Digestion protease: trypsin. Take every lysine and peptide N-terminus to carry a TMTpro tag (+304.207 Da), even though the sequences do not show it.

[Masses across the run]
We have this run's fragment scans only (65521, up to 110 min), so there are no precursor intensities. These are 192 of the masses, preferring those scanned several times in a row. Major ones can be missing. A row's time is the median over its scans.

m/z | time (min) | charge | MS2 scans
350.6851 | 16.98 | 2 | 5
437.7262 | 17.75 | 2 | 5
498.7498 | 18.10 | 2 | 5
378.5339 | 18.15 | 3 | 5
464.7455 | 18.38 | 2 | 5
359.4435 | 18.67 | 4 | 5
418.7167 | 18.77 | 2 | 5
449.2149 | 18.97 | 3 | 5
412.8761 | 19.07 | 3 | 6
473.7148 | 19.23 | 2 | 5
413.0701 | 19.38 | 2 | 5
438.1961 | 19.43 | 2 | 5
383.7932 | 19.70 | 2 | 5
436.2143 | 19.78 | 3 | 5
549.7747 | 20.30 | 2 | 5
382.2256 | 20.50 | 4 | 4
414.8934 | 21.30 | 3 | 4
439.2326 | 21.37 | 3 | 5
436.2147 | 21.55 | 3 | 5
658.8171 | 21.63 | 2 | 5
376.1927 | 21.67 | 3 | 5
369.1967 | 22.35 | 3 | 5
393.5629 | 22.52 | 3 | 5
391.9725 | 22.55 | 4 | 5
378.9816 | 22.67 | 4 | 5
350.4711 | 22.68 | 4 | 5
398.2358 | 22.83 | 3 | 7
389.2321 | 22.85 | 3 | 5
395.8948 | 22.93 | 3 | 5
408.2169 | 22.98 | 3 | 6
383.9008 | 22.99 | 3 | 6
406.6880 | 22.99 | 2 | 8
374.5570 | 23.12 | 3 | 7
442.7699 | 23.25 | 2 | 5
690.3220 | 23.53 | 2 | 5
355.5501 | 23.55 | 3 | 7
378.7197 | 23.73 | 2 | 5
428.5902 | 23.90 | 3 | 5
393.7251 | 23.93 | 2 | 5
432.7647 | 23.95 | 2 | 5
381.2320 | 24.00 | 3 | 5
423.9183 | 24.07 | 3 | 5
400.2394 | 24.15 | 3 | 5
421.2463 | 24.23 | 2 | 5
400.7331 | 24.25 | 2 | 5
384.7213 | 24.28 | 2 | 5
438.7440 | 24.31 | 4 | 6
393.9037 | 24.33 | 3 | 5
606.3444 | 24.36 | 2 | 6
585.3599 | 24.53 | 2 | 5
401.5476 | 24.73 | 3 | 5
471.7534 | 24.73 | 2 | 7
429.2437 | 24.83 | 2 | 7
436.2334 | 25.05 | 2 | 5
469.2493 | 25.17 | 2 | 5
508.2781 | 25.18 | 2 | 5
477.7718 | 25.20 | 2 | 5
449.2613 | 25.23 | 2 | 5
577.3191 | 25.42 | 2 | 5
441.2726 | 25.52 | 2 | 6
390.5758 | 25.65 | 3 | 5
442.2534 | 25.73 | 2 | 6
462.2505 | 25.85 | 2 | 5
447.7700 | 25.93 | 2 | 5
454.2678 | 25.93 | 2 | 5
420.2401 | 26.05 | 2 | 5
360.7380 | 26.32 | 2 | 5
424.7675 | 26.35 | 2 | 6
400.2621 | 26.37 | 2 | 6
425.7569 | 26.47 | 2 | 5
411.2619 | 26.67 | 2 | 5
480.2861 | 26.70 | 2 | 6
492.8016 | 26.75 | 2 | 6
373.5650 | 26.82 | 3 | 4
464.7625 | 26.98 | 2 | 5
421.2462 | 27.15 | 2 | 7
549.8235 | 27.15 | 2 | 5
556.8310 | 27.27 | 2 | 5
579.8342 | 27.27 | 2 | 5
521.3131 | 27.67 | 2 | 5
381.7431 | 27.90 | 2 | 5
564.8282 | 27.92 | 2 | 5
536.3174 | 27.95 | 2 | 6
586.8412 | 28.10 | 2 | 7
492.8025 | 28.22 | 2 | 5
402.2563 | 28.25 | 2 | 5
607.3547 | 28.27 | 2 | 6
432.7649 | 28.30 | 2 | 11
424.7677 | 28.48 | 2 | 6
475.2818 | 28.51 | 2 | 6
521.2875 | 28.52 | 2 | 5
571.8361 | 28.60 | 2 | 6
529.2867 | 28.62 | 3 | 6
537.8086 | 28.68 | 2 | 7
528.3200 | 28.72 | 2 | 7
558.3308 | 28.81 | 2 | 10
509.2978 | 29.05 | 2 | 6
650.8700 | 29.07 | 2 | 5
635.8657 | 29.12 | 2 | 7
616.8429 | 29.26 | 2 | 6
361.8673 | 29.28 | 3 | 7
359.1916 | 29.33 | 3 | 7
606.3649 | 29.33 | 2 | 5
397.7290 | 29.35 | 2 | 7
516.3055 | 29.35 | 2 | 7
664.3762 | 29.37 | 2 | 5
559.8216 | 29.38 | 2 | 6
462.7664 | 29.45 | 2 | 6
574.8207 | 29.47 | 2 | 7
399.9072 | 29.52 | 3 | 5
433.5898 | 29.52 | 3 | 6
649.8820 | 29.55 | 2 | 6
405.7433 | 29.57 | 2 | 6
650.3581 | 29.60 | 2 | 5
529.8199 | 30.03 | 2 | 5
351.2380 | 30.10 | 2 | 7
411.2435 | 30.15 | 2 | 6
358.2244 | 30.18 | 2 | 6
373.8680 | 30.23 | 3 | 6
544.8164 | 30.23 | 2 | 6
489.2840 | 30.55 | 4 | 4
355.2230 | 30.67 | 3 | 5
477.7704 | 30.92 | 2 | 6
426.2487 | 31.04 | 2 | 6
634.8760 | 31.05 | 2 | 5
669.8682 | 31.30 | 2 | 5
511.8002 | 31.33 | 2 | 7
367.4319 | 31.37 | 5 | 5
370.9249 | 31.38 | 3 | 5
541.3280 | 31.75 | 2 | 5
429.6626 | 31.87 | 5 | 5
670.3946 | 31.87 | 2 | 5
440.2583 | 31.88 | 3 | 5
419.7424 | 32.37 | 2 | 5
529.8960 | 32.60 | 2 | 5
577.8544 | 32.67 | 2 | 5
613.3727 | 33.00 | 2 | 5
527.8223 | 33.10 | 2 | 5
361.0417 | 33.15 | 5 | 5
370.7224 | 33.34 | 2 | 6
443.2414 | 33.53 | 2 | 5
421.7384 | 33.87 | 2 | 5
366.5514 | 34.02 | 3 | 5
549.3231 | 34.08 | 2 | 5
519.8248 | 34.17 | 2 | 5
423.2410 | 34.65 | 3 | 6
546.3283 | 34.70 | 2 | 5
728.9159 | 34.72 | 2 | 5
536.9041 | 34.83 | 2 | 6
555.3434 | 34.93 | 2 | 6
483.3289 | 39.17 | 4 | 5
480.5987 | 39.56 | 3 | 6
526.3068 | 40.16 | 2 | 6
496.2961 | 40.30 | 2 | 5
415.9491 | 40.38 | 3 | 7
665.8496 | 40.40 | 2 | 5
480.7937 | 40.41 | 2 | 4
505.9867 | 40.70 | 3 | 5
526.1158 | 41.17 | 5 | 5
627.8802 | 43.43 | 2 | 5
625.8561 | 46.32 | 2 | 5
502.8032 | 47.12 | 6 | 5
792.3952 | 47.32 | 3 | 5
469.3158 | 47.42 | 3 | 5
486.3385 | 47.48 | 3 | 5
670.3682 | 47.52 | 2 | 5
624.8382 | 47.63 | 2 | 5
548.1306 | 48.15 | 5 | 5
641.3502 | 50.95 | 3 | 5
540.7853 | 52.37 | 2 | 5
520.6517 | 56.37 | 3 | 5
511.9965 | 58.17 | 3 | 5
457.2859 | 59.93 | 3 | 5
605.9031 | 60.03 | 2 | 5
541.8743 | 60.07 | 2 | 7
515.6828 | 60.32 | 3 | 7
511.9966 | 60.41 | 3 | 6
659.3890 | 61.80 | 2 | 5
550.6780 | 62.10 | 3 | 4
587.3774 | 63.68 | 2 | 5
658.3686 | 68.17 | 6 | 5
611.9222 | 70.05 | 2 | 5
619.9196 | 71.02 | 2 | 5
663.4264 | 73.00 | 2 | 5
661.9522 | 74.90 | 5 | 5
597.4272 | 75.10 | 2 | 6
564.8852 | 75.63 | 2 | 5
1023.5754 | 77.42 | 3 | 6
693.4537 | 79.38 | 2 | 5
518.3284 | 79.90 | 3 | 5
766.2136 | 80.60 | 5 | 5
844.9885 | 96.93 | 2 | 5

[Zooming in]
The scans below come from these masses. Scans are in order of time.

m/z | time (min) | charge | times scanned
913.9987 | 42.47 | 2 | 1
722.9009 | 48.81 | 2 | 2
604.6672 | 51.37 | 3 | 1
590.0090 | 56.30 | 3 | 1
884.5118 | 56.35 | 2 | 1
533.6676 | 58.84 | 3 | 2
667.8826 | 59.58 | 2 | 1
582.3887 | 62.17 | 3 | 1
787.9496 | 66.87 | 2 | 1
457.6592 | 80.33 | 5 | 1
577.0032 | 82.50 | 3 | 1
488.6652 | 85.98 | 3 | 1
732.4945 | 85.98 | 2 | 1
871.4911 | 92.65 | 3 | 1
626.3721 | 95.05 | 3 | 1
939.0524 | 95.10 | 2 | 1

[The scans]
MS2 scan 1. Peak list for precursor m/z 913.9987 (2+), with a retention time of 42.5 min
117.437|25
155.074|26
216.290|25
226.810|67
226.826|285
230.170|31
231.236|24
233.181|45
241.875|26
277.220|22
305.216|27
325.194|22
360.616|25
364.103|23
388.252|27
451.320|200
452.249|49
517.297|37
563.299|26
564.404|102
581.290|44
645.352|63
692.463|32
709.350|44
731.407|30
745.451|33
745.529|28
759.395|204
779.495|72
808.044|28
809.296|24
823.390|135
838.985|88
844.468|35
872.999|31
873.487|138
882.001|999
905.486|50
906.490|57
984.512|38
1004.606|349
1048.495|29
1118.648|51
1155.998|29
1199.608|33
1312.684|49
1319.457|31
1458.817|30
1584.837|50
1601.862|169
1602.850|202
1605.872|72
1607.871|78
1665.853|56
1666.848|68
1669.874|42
Peak identities: y1 +K 451.320 | y2 +L 564.404 | y3 +Q 692.463 | y4 +S 779.495 | y6 +PQ 1004.606 | y7 +N 1118.648 | b1 +M[Oxidation] 452.249 | b2 +E 581.290 | b3 +Q 709.350 | b4 +N 823.390 | b2-CH4SO 517.297 | b3-CH4SO 645.352 | b4-CH4SO 759.395 | b6-CH4SO 984.512 | b9-CH4SO 1312.684 | precursor-CH4SO²⁺ 882.001 | precursor-NH3²⁺ 905.486 | tag ion 305.216
Sequences that fit:
1. M[Oxidation]EQNPQSQLK, probability 99%

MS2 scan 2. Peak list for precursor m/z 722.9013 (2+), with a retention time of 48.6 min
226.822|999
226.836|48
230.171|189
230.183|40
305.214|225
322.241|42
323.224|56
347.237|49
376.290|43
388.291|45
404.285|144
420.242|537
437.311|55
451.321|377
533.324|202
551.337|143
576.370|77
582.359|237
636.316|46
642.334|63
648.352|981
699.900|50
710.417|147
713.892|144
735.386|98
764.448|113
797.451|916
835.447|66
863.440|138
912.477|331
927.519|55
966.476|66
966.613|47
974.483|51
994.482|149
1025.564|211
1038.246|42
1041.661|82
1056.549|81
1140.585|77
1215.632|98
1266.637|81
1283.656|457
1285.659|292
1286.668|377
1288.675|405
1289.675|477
Peak identities: y1 +K 451.321 | y2 +M 582.359 | y3 +Q 710.417 | y4 +S 797.451 | y5 +N[Deamidated] 912.477 | y6 +L 1025.564 | b1 +D 420.242 | b2 +L 533.324 | b3 +N[Deamidated] 648.352 | b4 +S 735.386 | b5 +Q 863.440 | b6 +M 994.482 | a5 835.447 | precursor-H2O²⁺ 713.892 | tag ion 305.214
Sequences that fit:
1. DLN[Deamidated]SQMK, probability 99%

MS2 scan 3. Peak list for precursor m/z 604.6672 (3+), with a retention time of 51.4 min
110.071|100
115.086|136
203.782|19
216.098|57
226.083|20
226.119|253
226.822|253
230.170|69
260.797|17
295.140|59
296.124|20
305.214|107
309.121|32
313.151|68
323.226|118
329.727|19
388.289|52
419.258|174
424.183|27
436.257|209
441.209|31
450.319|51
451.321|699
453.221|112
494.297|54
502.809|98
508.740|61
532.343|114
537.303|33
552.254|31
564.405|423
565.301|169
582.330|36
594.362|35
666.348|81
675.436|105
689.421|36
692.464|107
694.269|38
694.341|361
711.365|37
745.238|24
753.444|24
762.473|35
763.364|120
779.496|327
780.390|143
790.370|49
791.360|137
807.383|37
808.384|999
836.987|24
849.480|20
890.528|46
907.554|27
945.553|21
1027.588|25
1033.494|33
Relative to scan 1, this peptide measures about 15.00 Da lighter. The peaks in common include that scan's y1, y2, y3 and y4. Shifted by that mass: that scan's b3 to 694.341, b4 to 808.384.
Peak identities: y1 +K 451.321 | y2 +L 564.405 | y3 +Q 692.464 | y4 +S 779.496 | y5 +Q 907.554 | y6²⁺ +P 502.809 | b1 +M 436.257 | b2 +E 565.301 | b3 +Q[Deamidated] 694.341 | b4 +N 808.384 | b6 +PQ 1033.494 | y3-NH3 675.436 | y4-NH3 762.473 | y5-NH3 890.528 | y6-NH3²⁺ 494.297 | b4-H2O 790.370 | b4-NH3 791.360 | a2 537.303 | a3 666.348 | a4 780.390 | internal-QS 216.098 | internal-PQ 226.119 | internal-PQS-H2O 295.140 | internal-PQS 313.151 | internal-PQSQ 441.209 | tag ion 305.214
Sequences that fit:
1. MEQ[Deamidated]NPQSQLK, probability 98%

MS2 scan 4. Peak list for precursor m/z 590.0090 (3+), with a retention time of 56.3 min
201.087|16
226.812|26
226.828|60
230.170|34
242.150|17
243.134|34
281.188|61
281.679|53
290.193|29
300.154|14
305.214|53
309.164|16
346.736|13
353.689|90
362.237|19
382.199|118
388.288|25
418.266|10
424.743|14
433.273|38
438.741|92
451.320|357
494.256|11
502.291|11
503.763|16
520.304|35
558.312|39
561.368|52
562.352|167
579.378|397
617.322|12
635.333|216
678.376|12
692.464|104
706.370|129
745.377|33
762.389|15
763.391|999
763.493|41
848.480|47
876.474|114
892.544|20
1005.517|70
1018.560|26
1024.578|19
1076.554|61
Peak identities: y1 +K 451.320 | y2 +Q 579.378 | y2²⁺ 290.193 | y3 +I 692.464 | y3²⁺ 346.736 | y4 +A 763.493 | y5 +E 892.544 | b1 +G 362.237 | b2 +A 433.273 | b3 +S 520.304 | b4 +D 635.333 | b5 +A 706.370 | b6 +G 763.391 | b7 +I 876.474 | b8 +E 1005.517 | b9 +A 1076.554 | y2-H2O 561.368 | y2-NH3 562.352 | y2-NH3²⁺ 281.679 | b3-H2O 502.291 | b4-H2O 617.322 | b6-H2O 745.377 | a5 678.376 | a7 848.480 | internal-EA 201.087 | internal-IQ 242.150 | internal-IE 243.134 | internal-GIE 300.154 | tag ion 305.214
Sequences that fit:
1. GASDAGIEAIQK, probability 99%

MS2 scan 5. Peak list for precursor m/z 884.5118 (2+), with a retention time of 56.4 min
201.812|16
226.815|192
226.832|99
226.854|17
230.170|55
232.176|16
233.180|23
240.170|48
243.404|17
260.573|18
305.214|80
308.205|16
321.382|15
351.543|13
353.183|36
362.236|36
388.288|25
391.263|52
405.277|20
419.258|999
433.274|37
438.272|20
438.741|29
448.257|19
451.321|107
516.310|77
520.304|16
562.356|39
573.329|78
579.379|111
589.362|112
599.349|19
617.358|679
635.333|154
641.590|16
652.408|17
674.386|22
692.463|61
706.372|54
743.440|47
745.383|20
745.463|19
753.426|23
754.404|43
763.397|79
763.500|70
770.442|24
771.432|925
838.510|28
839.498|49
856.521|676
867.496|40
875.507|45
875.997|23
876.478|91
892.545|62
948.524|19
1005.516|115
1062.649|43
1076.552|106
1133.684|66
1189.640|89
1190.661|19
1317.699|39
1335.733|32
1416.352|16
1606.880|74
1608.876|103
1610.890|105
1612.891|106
The same neutral mass as scan 4, in a different charge state and at about the same time. The peaks in common include that scan's b7, b8, b9, y1, y2, y3, y4 and y5.
Peak identities: y1 +K 451.321 | y2 +Q 579.379 | y3 +I 692.463 | y4 +A 763.500 | y5 +E 892.545 | y7 +GI 1062.649 | y8 +A 1133.684 | y10 +SD 1335.733 | b1 +G 362.236 | b2 +A 433.274 | b3 +S 520.304 | b4 +D 635.333 | b5 +A 706.372 | b6 +G 763.397 | b7 +I 876.478 | b8 +E 1005.516 | b9 +A 1076.552 | b10 +I 1189.640 | b11 +Q 1317.699 | y2-NH3 562.356 | b6-H2O 745.383 | a2 405.277 | precursor-H2O²⁺ 875.507 | precursor-NH3²⁺ 875.997 | tag ion 305.214
Sequences that fit:
1. GASDAGIEAIQK, probability 99%

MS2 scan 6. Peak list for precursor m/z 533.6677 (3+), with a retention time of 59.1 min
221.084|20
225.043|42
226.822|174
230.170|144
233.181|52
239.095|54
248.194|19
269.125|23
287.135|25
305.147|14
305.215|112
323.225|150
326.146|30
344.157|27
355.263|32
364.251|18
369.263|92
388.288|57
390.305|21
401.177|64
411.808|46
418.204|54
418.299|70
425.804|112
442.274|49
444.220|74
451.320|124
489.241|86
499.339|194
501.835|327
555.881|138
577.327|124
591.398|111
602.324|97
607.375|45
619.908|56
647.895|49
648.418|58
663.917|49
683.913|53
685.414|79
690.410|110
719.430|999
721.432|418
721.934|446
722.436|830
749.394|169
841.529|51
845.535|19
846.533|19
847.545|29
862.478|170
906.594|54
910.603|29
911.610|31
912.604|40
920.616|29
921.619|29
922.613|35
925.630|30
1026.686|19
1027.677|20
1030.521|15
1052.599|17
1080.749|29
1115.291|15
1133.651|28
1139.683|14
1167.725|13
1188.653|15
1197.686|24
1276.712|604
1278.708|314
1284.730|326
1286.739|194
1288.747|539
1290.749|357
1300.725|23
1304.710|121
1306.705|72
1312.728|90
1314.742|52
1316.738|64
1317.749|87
Peak identities: y4 418.204 | y5 +A 489.241 | y6 +L 602.324 | y7 +F 749.394 | y8 +I 862.478 | b1²⁺ +K 369.263 | b2²⁺ +I 425.804 | b3²⁺ +F 499.339 | b4²⁺ +L 555.881 | b5²⁺ +A 591.398 | b6²⁺ +G 619.908 | b7²⁺ +G 648.418 | y2-NH3 287.135 | y3-NH3 344.157 | y4-NH3 401.177 | tag ion 305.215
Sequences that fit:
1. KIFLAGGER, probability 90%

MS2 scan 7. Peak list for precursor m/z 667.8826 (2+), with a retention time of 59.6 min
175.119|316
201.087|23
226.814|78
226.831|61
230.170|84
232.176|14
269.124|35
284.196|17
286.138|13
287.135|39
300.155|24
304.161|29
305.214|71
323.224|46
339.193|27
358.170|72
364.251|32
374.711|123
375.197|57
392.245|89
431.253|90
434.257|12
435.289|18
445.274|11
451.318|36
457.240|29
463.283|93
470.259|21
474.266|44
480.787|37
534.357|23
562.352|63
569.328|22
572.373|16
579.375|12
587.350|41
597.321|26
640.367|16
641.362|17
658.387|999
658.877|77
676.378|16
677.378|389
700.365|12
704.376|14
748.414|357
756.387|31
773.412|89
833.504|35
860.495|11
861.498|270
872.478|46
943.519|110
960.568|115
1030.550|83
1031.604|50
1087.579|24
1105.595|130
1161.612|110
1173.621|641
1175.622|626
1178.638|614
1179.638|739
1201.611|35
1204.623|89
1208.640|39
Peak identities: y1 +R 175.119 | y2 +E 304.161 | y3 +A 375.197 | y4 +V 474.266 | y5 +L 587.350 | y6 +A 658.387 | y7 +D 773.412 | y8 +V 872.478 | y9 +A 943.519 | b1 +S 392.245 | b2 +A 463.283 | b3 +V 562.352 | b4 +D 677.378 | b5 +A 748.414 | b6 +L 861.498 | b7 +V 960.568 | b8 +A 1031.604 | y2-NH3 287.135 | y3-NH3 358.170 | y4-NH3 457.240 | y6-NH3 641.362 | y7-NH3 756.387 | b2-H2O 445.274 | a1 364.251 | a2 435.289 | a3 534.357 | a6 833.504 | precursor-H2O²⁺ 658.877 | internal-AE 201.087 | internal-ALV 284.196 | internal-AVD 286.138 | internal-DAL 300.155 | tag ion 305.214
Sequences that fit:
1. SAVDALVAER, probability 99%

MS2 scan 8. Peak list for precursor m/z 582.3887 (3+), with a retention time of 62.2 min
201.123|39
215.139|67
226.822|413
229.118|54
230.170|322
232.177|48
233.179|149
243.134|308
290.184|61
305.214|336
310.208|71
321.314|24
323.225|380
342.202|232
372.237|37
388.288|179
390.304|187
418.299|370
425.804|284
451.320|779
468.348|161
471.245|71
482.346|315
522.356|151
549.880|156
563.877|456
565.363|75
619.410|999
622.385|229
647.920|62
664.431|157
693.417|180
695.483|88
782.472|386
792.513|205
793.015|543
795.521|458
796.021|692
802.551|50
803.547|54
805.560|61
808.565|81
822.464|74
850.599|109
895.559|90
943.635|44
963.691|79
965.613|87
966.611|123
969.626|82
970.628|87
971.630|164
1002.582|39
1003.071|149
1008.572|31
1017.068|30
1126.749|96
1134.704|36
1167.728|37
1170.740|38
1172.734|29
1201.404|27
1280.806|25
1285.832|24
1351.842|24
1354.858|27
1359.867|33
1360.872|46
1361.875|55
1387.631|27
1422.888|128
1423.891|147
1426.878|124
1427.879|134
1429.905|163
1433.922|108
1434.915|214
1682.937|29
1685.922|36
Peak identities: y1 +K 451.320 | y2 +A 522.356 | y3 +P 619.410 | y3²⁺ 310.208 | y4 +Y 782.472 | y5 +I 895.559 | y6²⁺ +K 664.431 | b1 +I 418.299 | b2 +K 850.599 | b2²⁺ 425.804 | b3 +I 963.691 | b3²⁺ 482.346 | b4 +Y 1126.749 | b4²⁺ 563.877 | b6²⁺ +PA 647.920 | a1 390.304 | tag ion 305.214
Sequences that fit:
1. IKIYPAK, probability 99%

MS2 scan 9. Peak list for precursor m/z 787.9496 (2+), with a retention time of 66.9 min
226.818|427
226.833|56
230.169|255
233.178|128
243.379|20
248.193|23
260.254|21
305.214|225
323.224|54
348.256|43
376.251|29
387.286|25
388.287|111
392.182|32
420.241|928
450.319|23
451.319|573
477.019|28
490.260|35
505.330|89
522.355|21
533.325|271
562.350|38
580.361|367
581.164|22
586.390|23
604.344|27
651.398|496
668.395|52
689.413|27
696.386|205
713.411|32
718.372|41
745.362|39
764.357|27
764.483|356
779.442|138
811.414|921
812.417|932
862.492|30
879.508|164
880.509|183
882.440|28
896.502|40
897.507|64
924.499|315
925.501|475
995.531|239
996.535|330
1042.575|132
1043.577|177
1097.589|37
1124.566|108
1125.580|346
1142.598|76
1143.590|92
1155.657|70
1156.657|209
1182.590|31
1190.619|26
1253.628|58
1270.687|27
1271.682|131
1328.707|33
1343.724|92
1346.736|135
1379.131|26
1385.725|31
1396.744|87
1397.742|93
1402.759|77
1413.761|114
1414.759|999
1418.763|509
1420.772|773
Peak identities: y1 +K 451.319 | y2 +E 580.361 | y3 +A 651.398 | y4 +I 764.483 | y5 +D 879.508 | y6 +Y 1042.575 | y7 +I 1155.657 | b1 +D 420.241 | b2 +I 533.325 | b3 +Y 696.386 | b4 +D 811.414 | b5 +I 924.499 | b6 +A 995.531 | y2-H2O 562.350 | a2 505.330 | a3 668.395 | a5 896.502 | precursor-NH3²⁺ 779.442 | internal-IYD 392.182 | tag ion 305.214 | b4 M+1 812.417 | y5 M+1 880.509
Sequences that fit:
1. DIYDIAEK, probability 99%

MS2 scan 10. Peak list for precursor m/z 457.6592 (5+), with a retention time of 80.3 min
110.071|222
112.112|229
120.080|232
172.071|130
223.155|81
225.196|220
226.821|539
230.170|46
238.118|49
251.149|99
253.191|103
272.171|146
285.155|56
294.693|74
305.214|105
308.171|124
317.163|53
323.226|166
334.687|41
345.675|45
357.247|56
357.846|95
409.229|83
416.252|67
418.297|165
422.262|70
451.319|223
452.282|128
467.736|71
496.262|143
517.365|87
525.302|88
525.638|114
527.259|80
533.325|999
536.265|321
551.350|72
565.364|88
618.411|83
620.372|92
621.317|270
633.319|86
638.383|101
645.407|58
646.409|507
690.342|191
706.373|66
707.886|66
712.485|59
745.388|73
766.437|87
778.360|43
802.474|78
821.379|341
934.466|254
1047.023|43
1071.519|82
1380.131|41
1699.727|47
Peak identities: y2 +PR 272.171 | y3 +H 409.229 | y4 +S 496.262 | y5 +H 633.319 | y5²⁺ 317.163 | y6 +G 690.342 | y6²⁺ 345.675 | y7 +M 821.379 | y8 +L 934.466 | y8²⁺ 467.736 | y9 +H 1071.519 | y9²⁺ 536.265 | y9³⁺ 357.846 | y11²⁺ +GI 621.317 | y13²⁺ +GI 706.373 | b1 +L 418.297 | b2 +D 533.325 | b3 +L 646.409 | y9-H2O²⁺ 527.259 | a3 618.411 | internal-NG 172.071 | internal-IH-CO 223.155 | internal-IH 251.149 | internal-ING 285.155 | internal-GIH 308.171 | H immonium 110.071 | tag ion 305.214
Sequences that fit:
1. LDLINGIGIHLMGHSHPR, probability 99%

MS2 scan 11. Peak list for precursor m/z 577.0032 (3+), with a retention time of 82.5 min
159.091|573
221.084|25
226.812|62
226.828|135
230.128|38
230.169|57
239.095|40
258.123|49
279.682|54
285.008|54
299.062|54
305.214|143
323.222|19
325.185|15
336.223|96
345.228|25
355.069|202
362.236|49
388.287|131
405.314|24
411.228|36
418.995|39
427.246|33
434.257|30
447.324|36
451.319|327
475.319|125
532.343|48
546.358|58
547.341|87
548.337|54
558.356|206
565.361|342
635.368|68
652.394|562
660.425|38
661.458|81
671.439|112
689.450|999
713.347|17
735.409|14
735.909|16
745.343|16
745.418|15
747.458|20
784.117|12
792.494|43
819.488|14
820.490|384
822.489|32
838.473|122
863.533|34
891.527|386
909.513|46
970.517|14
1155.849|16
Peak identities: y1 +K 451.319 | y2 +N 565.361 | y3 +S 652.394 | y4 +W 838.473 | y5 +A 909.513 | b1 +G 362.236 | b2 +L 475.319 | b4 +TL 689.450 | b5 +M 820.490 | b6 +A 891.527 | y2-NH3 548.337 | y3-NH3 635.368 | y4-NH3²⁺ 411.228 | b3-H2O 558.356 | b4-H2O 671.439 | a2 447.324 | a4 661.458 | a5 792.494 | a6 863.533 | internal-AW-CO 230.128 | internal-AW 258.123 | W immonium 159.091 | tag ion 305.214
Sequences that fit:
1. GLTLMAWSNK, probability 99%

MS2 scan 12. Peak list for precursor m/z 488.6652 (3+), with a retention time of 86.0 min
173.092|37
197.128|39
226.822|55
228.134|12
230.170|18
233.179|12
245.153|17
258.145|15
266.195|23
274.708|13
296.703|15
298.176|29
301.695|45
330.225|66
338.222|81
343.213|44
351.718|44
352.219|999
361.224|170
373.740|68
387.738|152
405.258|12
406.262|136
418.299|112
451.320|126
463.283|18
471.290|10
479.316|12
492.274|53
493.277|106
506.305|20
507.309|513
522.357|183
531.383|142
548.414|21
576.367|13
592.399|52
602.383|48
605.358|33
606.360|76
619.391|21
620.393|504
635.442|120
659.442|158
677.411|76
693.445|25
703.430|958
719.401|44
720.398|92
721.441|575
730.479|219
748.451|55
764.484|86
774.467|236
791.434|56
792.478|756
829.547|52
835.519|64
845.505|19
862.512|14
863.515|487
Peak identities: y1 +K 451.320 | y2 +A 522.357 | y3 +L 635.442 | b1 +L 418.299 | b2 +L 531.383 | b3 +Q 659.442 | b4 +A 730.479 | b5 +V 829.547
Sequences that fit:
1. LLQAVLAK, probability 90%

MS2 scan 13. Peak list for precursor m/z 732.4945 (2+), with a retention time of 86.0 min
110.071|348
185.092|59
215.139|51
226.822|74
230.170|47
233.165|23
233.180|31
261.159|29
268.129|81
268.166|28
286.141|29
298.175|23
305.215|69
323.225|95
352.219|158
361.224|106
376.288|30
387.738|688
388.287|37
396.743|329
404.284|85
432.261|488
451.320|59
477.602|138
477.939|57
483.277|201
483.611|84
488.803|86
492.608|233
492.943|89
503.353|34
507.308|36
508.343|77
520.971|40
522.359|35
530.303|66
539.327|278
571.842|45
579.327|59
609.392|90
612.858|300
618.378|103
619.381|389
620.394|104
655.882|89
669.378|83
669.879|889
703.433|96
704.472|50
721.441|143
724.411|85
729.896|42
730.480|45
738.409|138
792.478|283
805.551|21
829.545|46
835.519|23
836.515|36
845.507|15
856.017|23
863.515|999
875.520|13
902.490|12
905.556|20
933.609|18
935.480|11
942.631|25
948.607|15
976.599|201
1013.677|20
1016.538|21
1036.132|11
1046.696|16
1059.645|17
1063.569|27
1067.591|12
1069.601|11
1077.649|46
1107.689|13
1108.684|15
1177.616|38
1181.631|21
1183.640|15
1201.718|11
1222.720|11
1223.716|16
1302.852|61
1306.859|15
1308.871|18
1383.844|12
Same neutral mass as scan 12, in a different charge state and at about the same time. The peaks in common include scan 12's b4, b5, y1 and y2.
Peak identities: y1 +K 451.320 | y2 +A 522.359 | y5 +AVL 805.551 | y6 +Q 933.609 | y7 +L 1046.696 | b4 730.480 | b5 +V 829.545 | b6 +L 942.631 | b7 +A 1013.677 | tag ion 305.215
Sequences that fit:
1. LLQAVLAK, probability 90%

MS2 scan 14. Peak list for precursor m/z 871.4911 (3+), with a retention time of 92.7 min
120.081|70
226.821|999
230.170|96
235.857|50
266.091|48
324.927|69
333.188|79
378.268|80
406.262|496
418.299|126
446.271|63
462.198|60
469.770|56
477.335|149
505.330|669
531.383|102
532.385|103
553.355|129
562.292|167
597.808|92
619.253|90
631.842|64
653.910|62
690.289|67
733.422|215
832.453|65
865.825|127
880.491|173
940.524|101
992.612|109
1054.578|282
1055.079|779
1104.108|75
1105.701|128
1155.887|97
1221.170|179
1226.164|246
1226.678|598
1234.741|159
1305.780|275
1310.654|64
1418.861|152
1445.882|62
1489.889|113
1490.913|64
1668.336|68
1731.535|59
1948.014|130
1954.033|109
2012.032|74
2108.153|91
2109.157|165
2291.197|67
Peak identities: y3 +ASR 333.188 | y4 +I 446.271 | y6 +NK 992.612 | y7 +L 1105.701 | y7²⁺ 553.355 | y8 +E 1234.741 | y9 +A 1305.780 | y10 +L 1418.861 | y11 +A 1489.889 | y14²⁺ +FNE 940.524 | y16 +PM 2108.153 | y16²⁺ 1054.578 | y17²⁺ +V 1104.108 | b1 +T 406.262 | b2 +V 505.330 | b4 +PM 733.422 | b5 +F 880.491 | a1 378.268 | a2 477.335 | precursor-NH3³⁺ 865.825 | internal-FNEA 462.198 | internal-PMFNE 619.253 | internal-PMFNEA 690.289 | F immonium 120.081 | y16 M+1 2109.157
Sequences that fit:
1. TVPMFNEALAELNKIASR, probability 99%

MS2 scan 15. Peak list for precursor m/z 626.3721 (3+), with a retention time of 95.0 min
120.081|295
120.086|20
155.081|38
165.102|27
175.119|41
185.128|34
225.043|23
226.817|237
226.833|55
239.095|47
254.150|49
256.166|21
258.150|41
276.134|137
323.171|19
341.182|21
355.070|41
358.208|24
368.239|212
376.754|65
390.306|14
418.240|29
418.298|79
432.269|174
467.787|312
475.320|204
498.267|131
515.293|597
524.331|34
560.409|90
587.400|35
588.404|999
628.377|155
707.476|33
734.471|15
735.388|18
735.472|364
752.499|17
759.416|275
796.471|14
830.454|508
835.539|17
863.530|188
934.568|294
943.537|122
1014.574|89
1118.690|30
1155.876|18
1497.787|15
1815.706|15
Peak identities: y1 +R 175.119 | y4 +GVS 418.240 | y5 +P 515.293 | y5²⁺ 258.150 | y6 +I 628.377 | y7 +M 759.416 | y8 +A 830.454 | y9 +I 943.537 | y10 +A 1014.574 | b1 +L 418.298 | b2 +G 475.320 | b3 +L 588.404 | b4 +F 735.472 | b5 +Q 863.530 | b6 +A 934.568 | b8 +IA 1118.690 | y5-NH3 498.267 | a1 390.306 | a3 560.409 | a4 707.476 | a5 835.539 | internal-PG 155.081 | internal-AI 185.128 | internal-PGV 254.150 | internal-AIA 256.166 | internal-FQ 276.134 | internal-PGVS 341.182 | F immonium 120.081
Sequences that fit:
1. LGLFQAIAMIPGVSR, probability 99%

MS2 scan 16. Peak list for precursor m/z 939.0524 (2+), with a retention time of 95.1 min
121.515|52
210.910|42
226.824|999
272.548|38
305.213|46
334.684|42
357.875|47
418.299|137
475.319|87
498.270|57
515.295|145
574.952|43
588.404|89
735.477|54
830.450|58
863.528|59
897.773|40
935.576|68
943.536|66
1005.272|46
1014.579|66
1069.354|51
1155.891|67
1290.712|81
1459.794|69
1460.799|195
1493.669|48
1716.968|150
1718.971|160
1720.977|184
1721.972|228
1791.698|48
The same neutral mass as scan 15, at another charge and at about the same time. Shared peaks include scan 15's b2, b3, b4, b5, y5, y8, y9 and y10.
Peak identities: y5 515.295 | y8 +AMI 830.450 | y9 +I 943.536 | y10 +A 1014.579 | y14 1459.794 | b1 +L 418.299 | b2 +G 475.319 | b3 +L 588.404 | b4 +F 735.477 | b5 +Q 863.528 | y5-NH3 498.270 | tag ion 305.213
Sequences that fit:
1. LGLFQAIAMIPGVSR, probability 99%

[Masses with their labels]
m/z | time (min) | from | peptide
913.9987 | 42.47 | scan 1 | M[Oxidation]EQNPQSQLK
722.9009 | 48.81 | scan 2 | DLN[Deamidated]SQMK
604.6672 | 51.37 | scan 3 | MEQ[Deamidated]NPQSQLK
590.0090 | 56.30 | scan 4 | GASDAGIEAIQK
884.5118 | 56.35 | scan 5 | GASDAGIEAIQK
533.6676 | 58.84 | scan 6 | KIFLAGGER
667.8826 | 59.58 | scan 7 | SAVDALVAER
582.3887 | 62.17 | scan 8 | IKIYPAK
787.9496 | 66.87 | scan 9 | DIYDIAEK
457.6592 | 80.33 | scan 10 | LDLINGIGIHLMGHSHPR
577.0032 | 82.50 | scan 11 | GLTLMAWSNK
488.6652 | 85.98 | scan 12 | LLQAVLAK
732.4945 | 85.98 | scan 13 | LLQAVLAK
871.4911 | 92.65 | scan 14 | TVPMFNEALAELNKIASR
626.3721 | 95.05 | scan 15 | LGLFQAIAMIPGVSR
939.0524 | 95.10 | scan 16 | LGLFQAIAMIPGVSR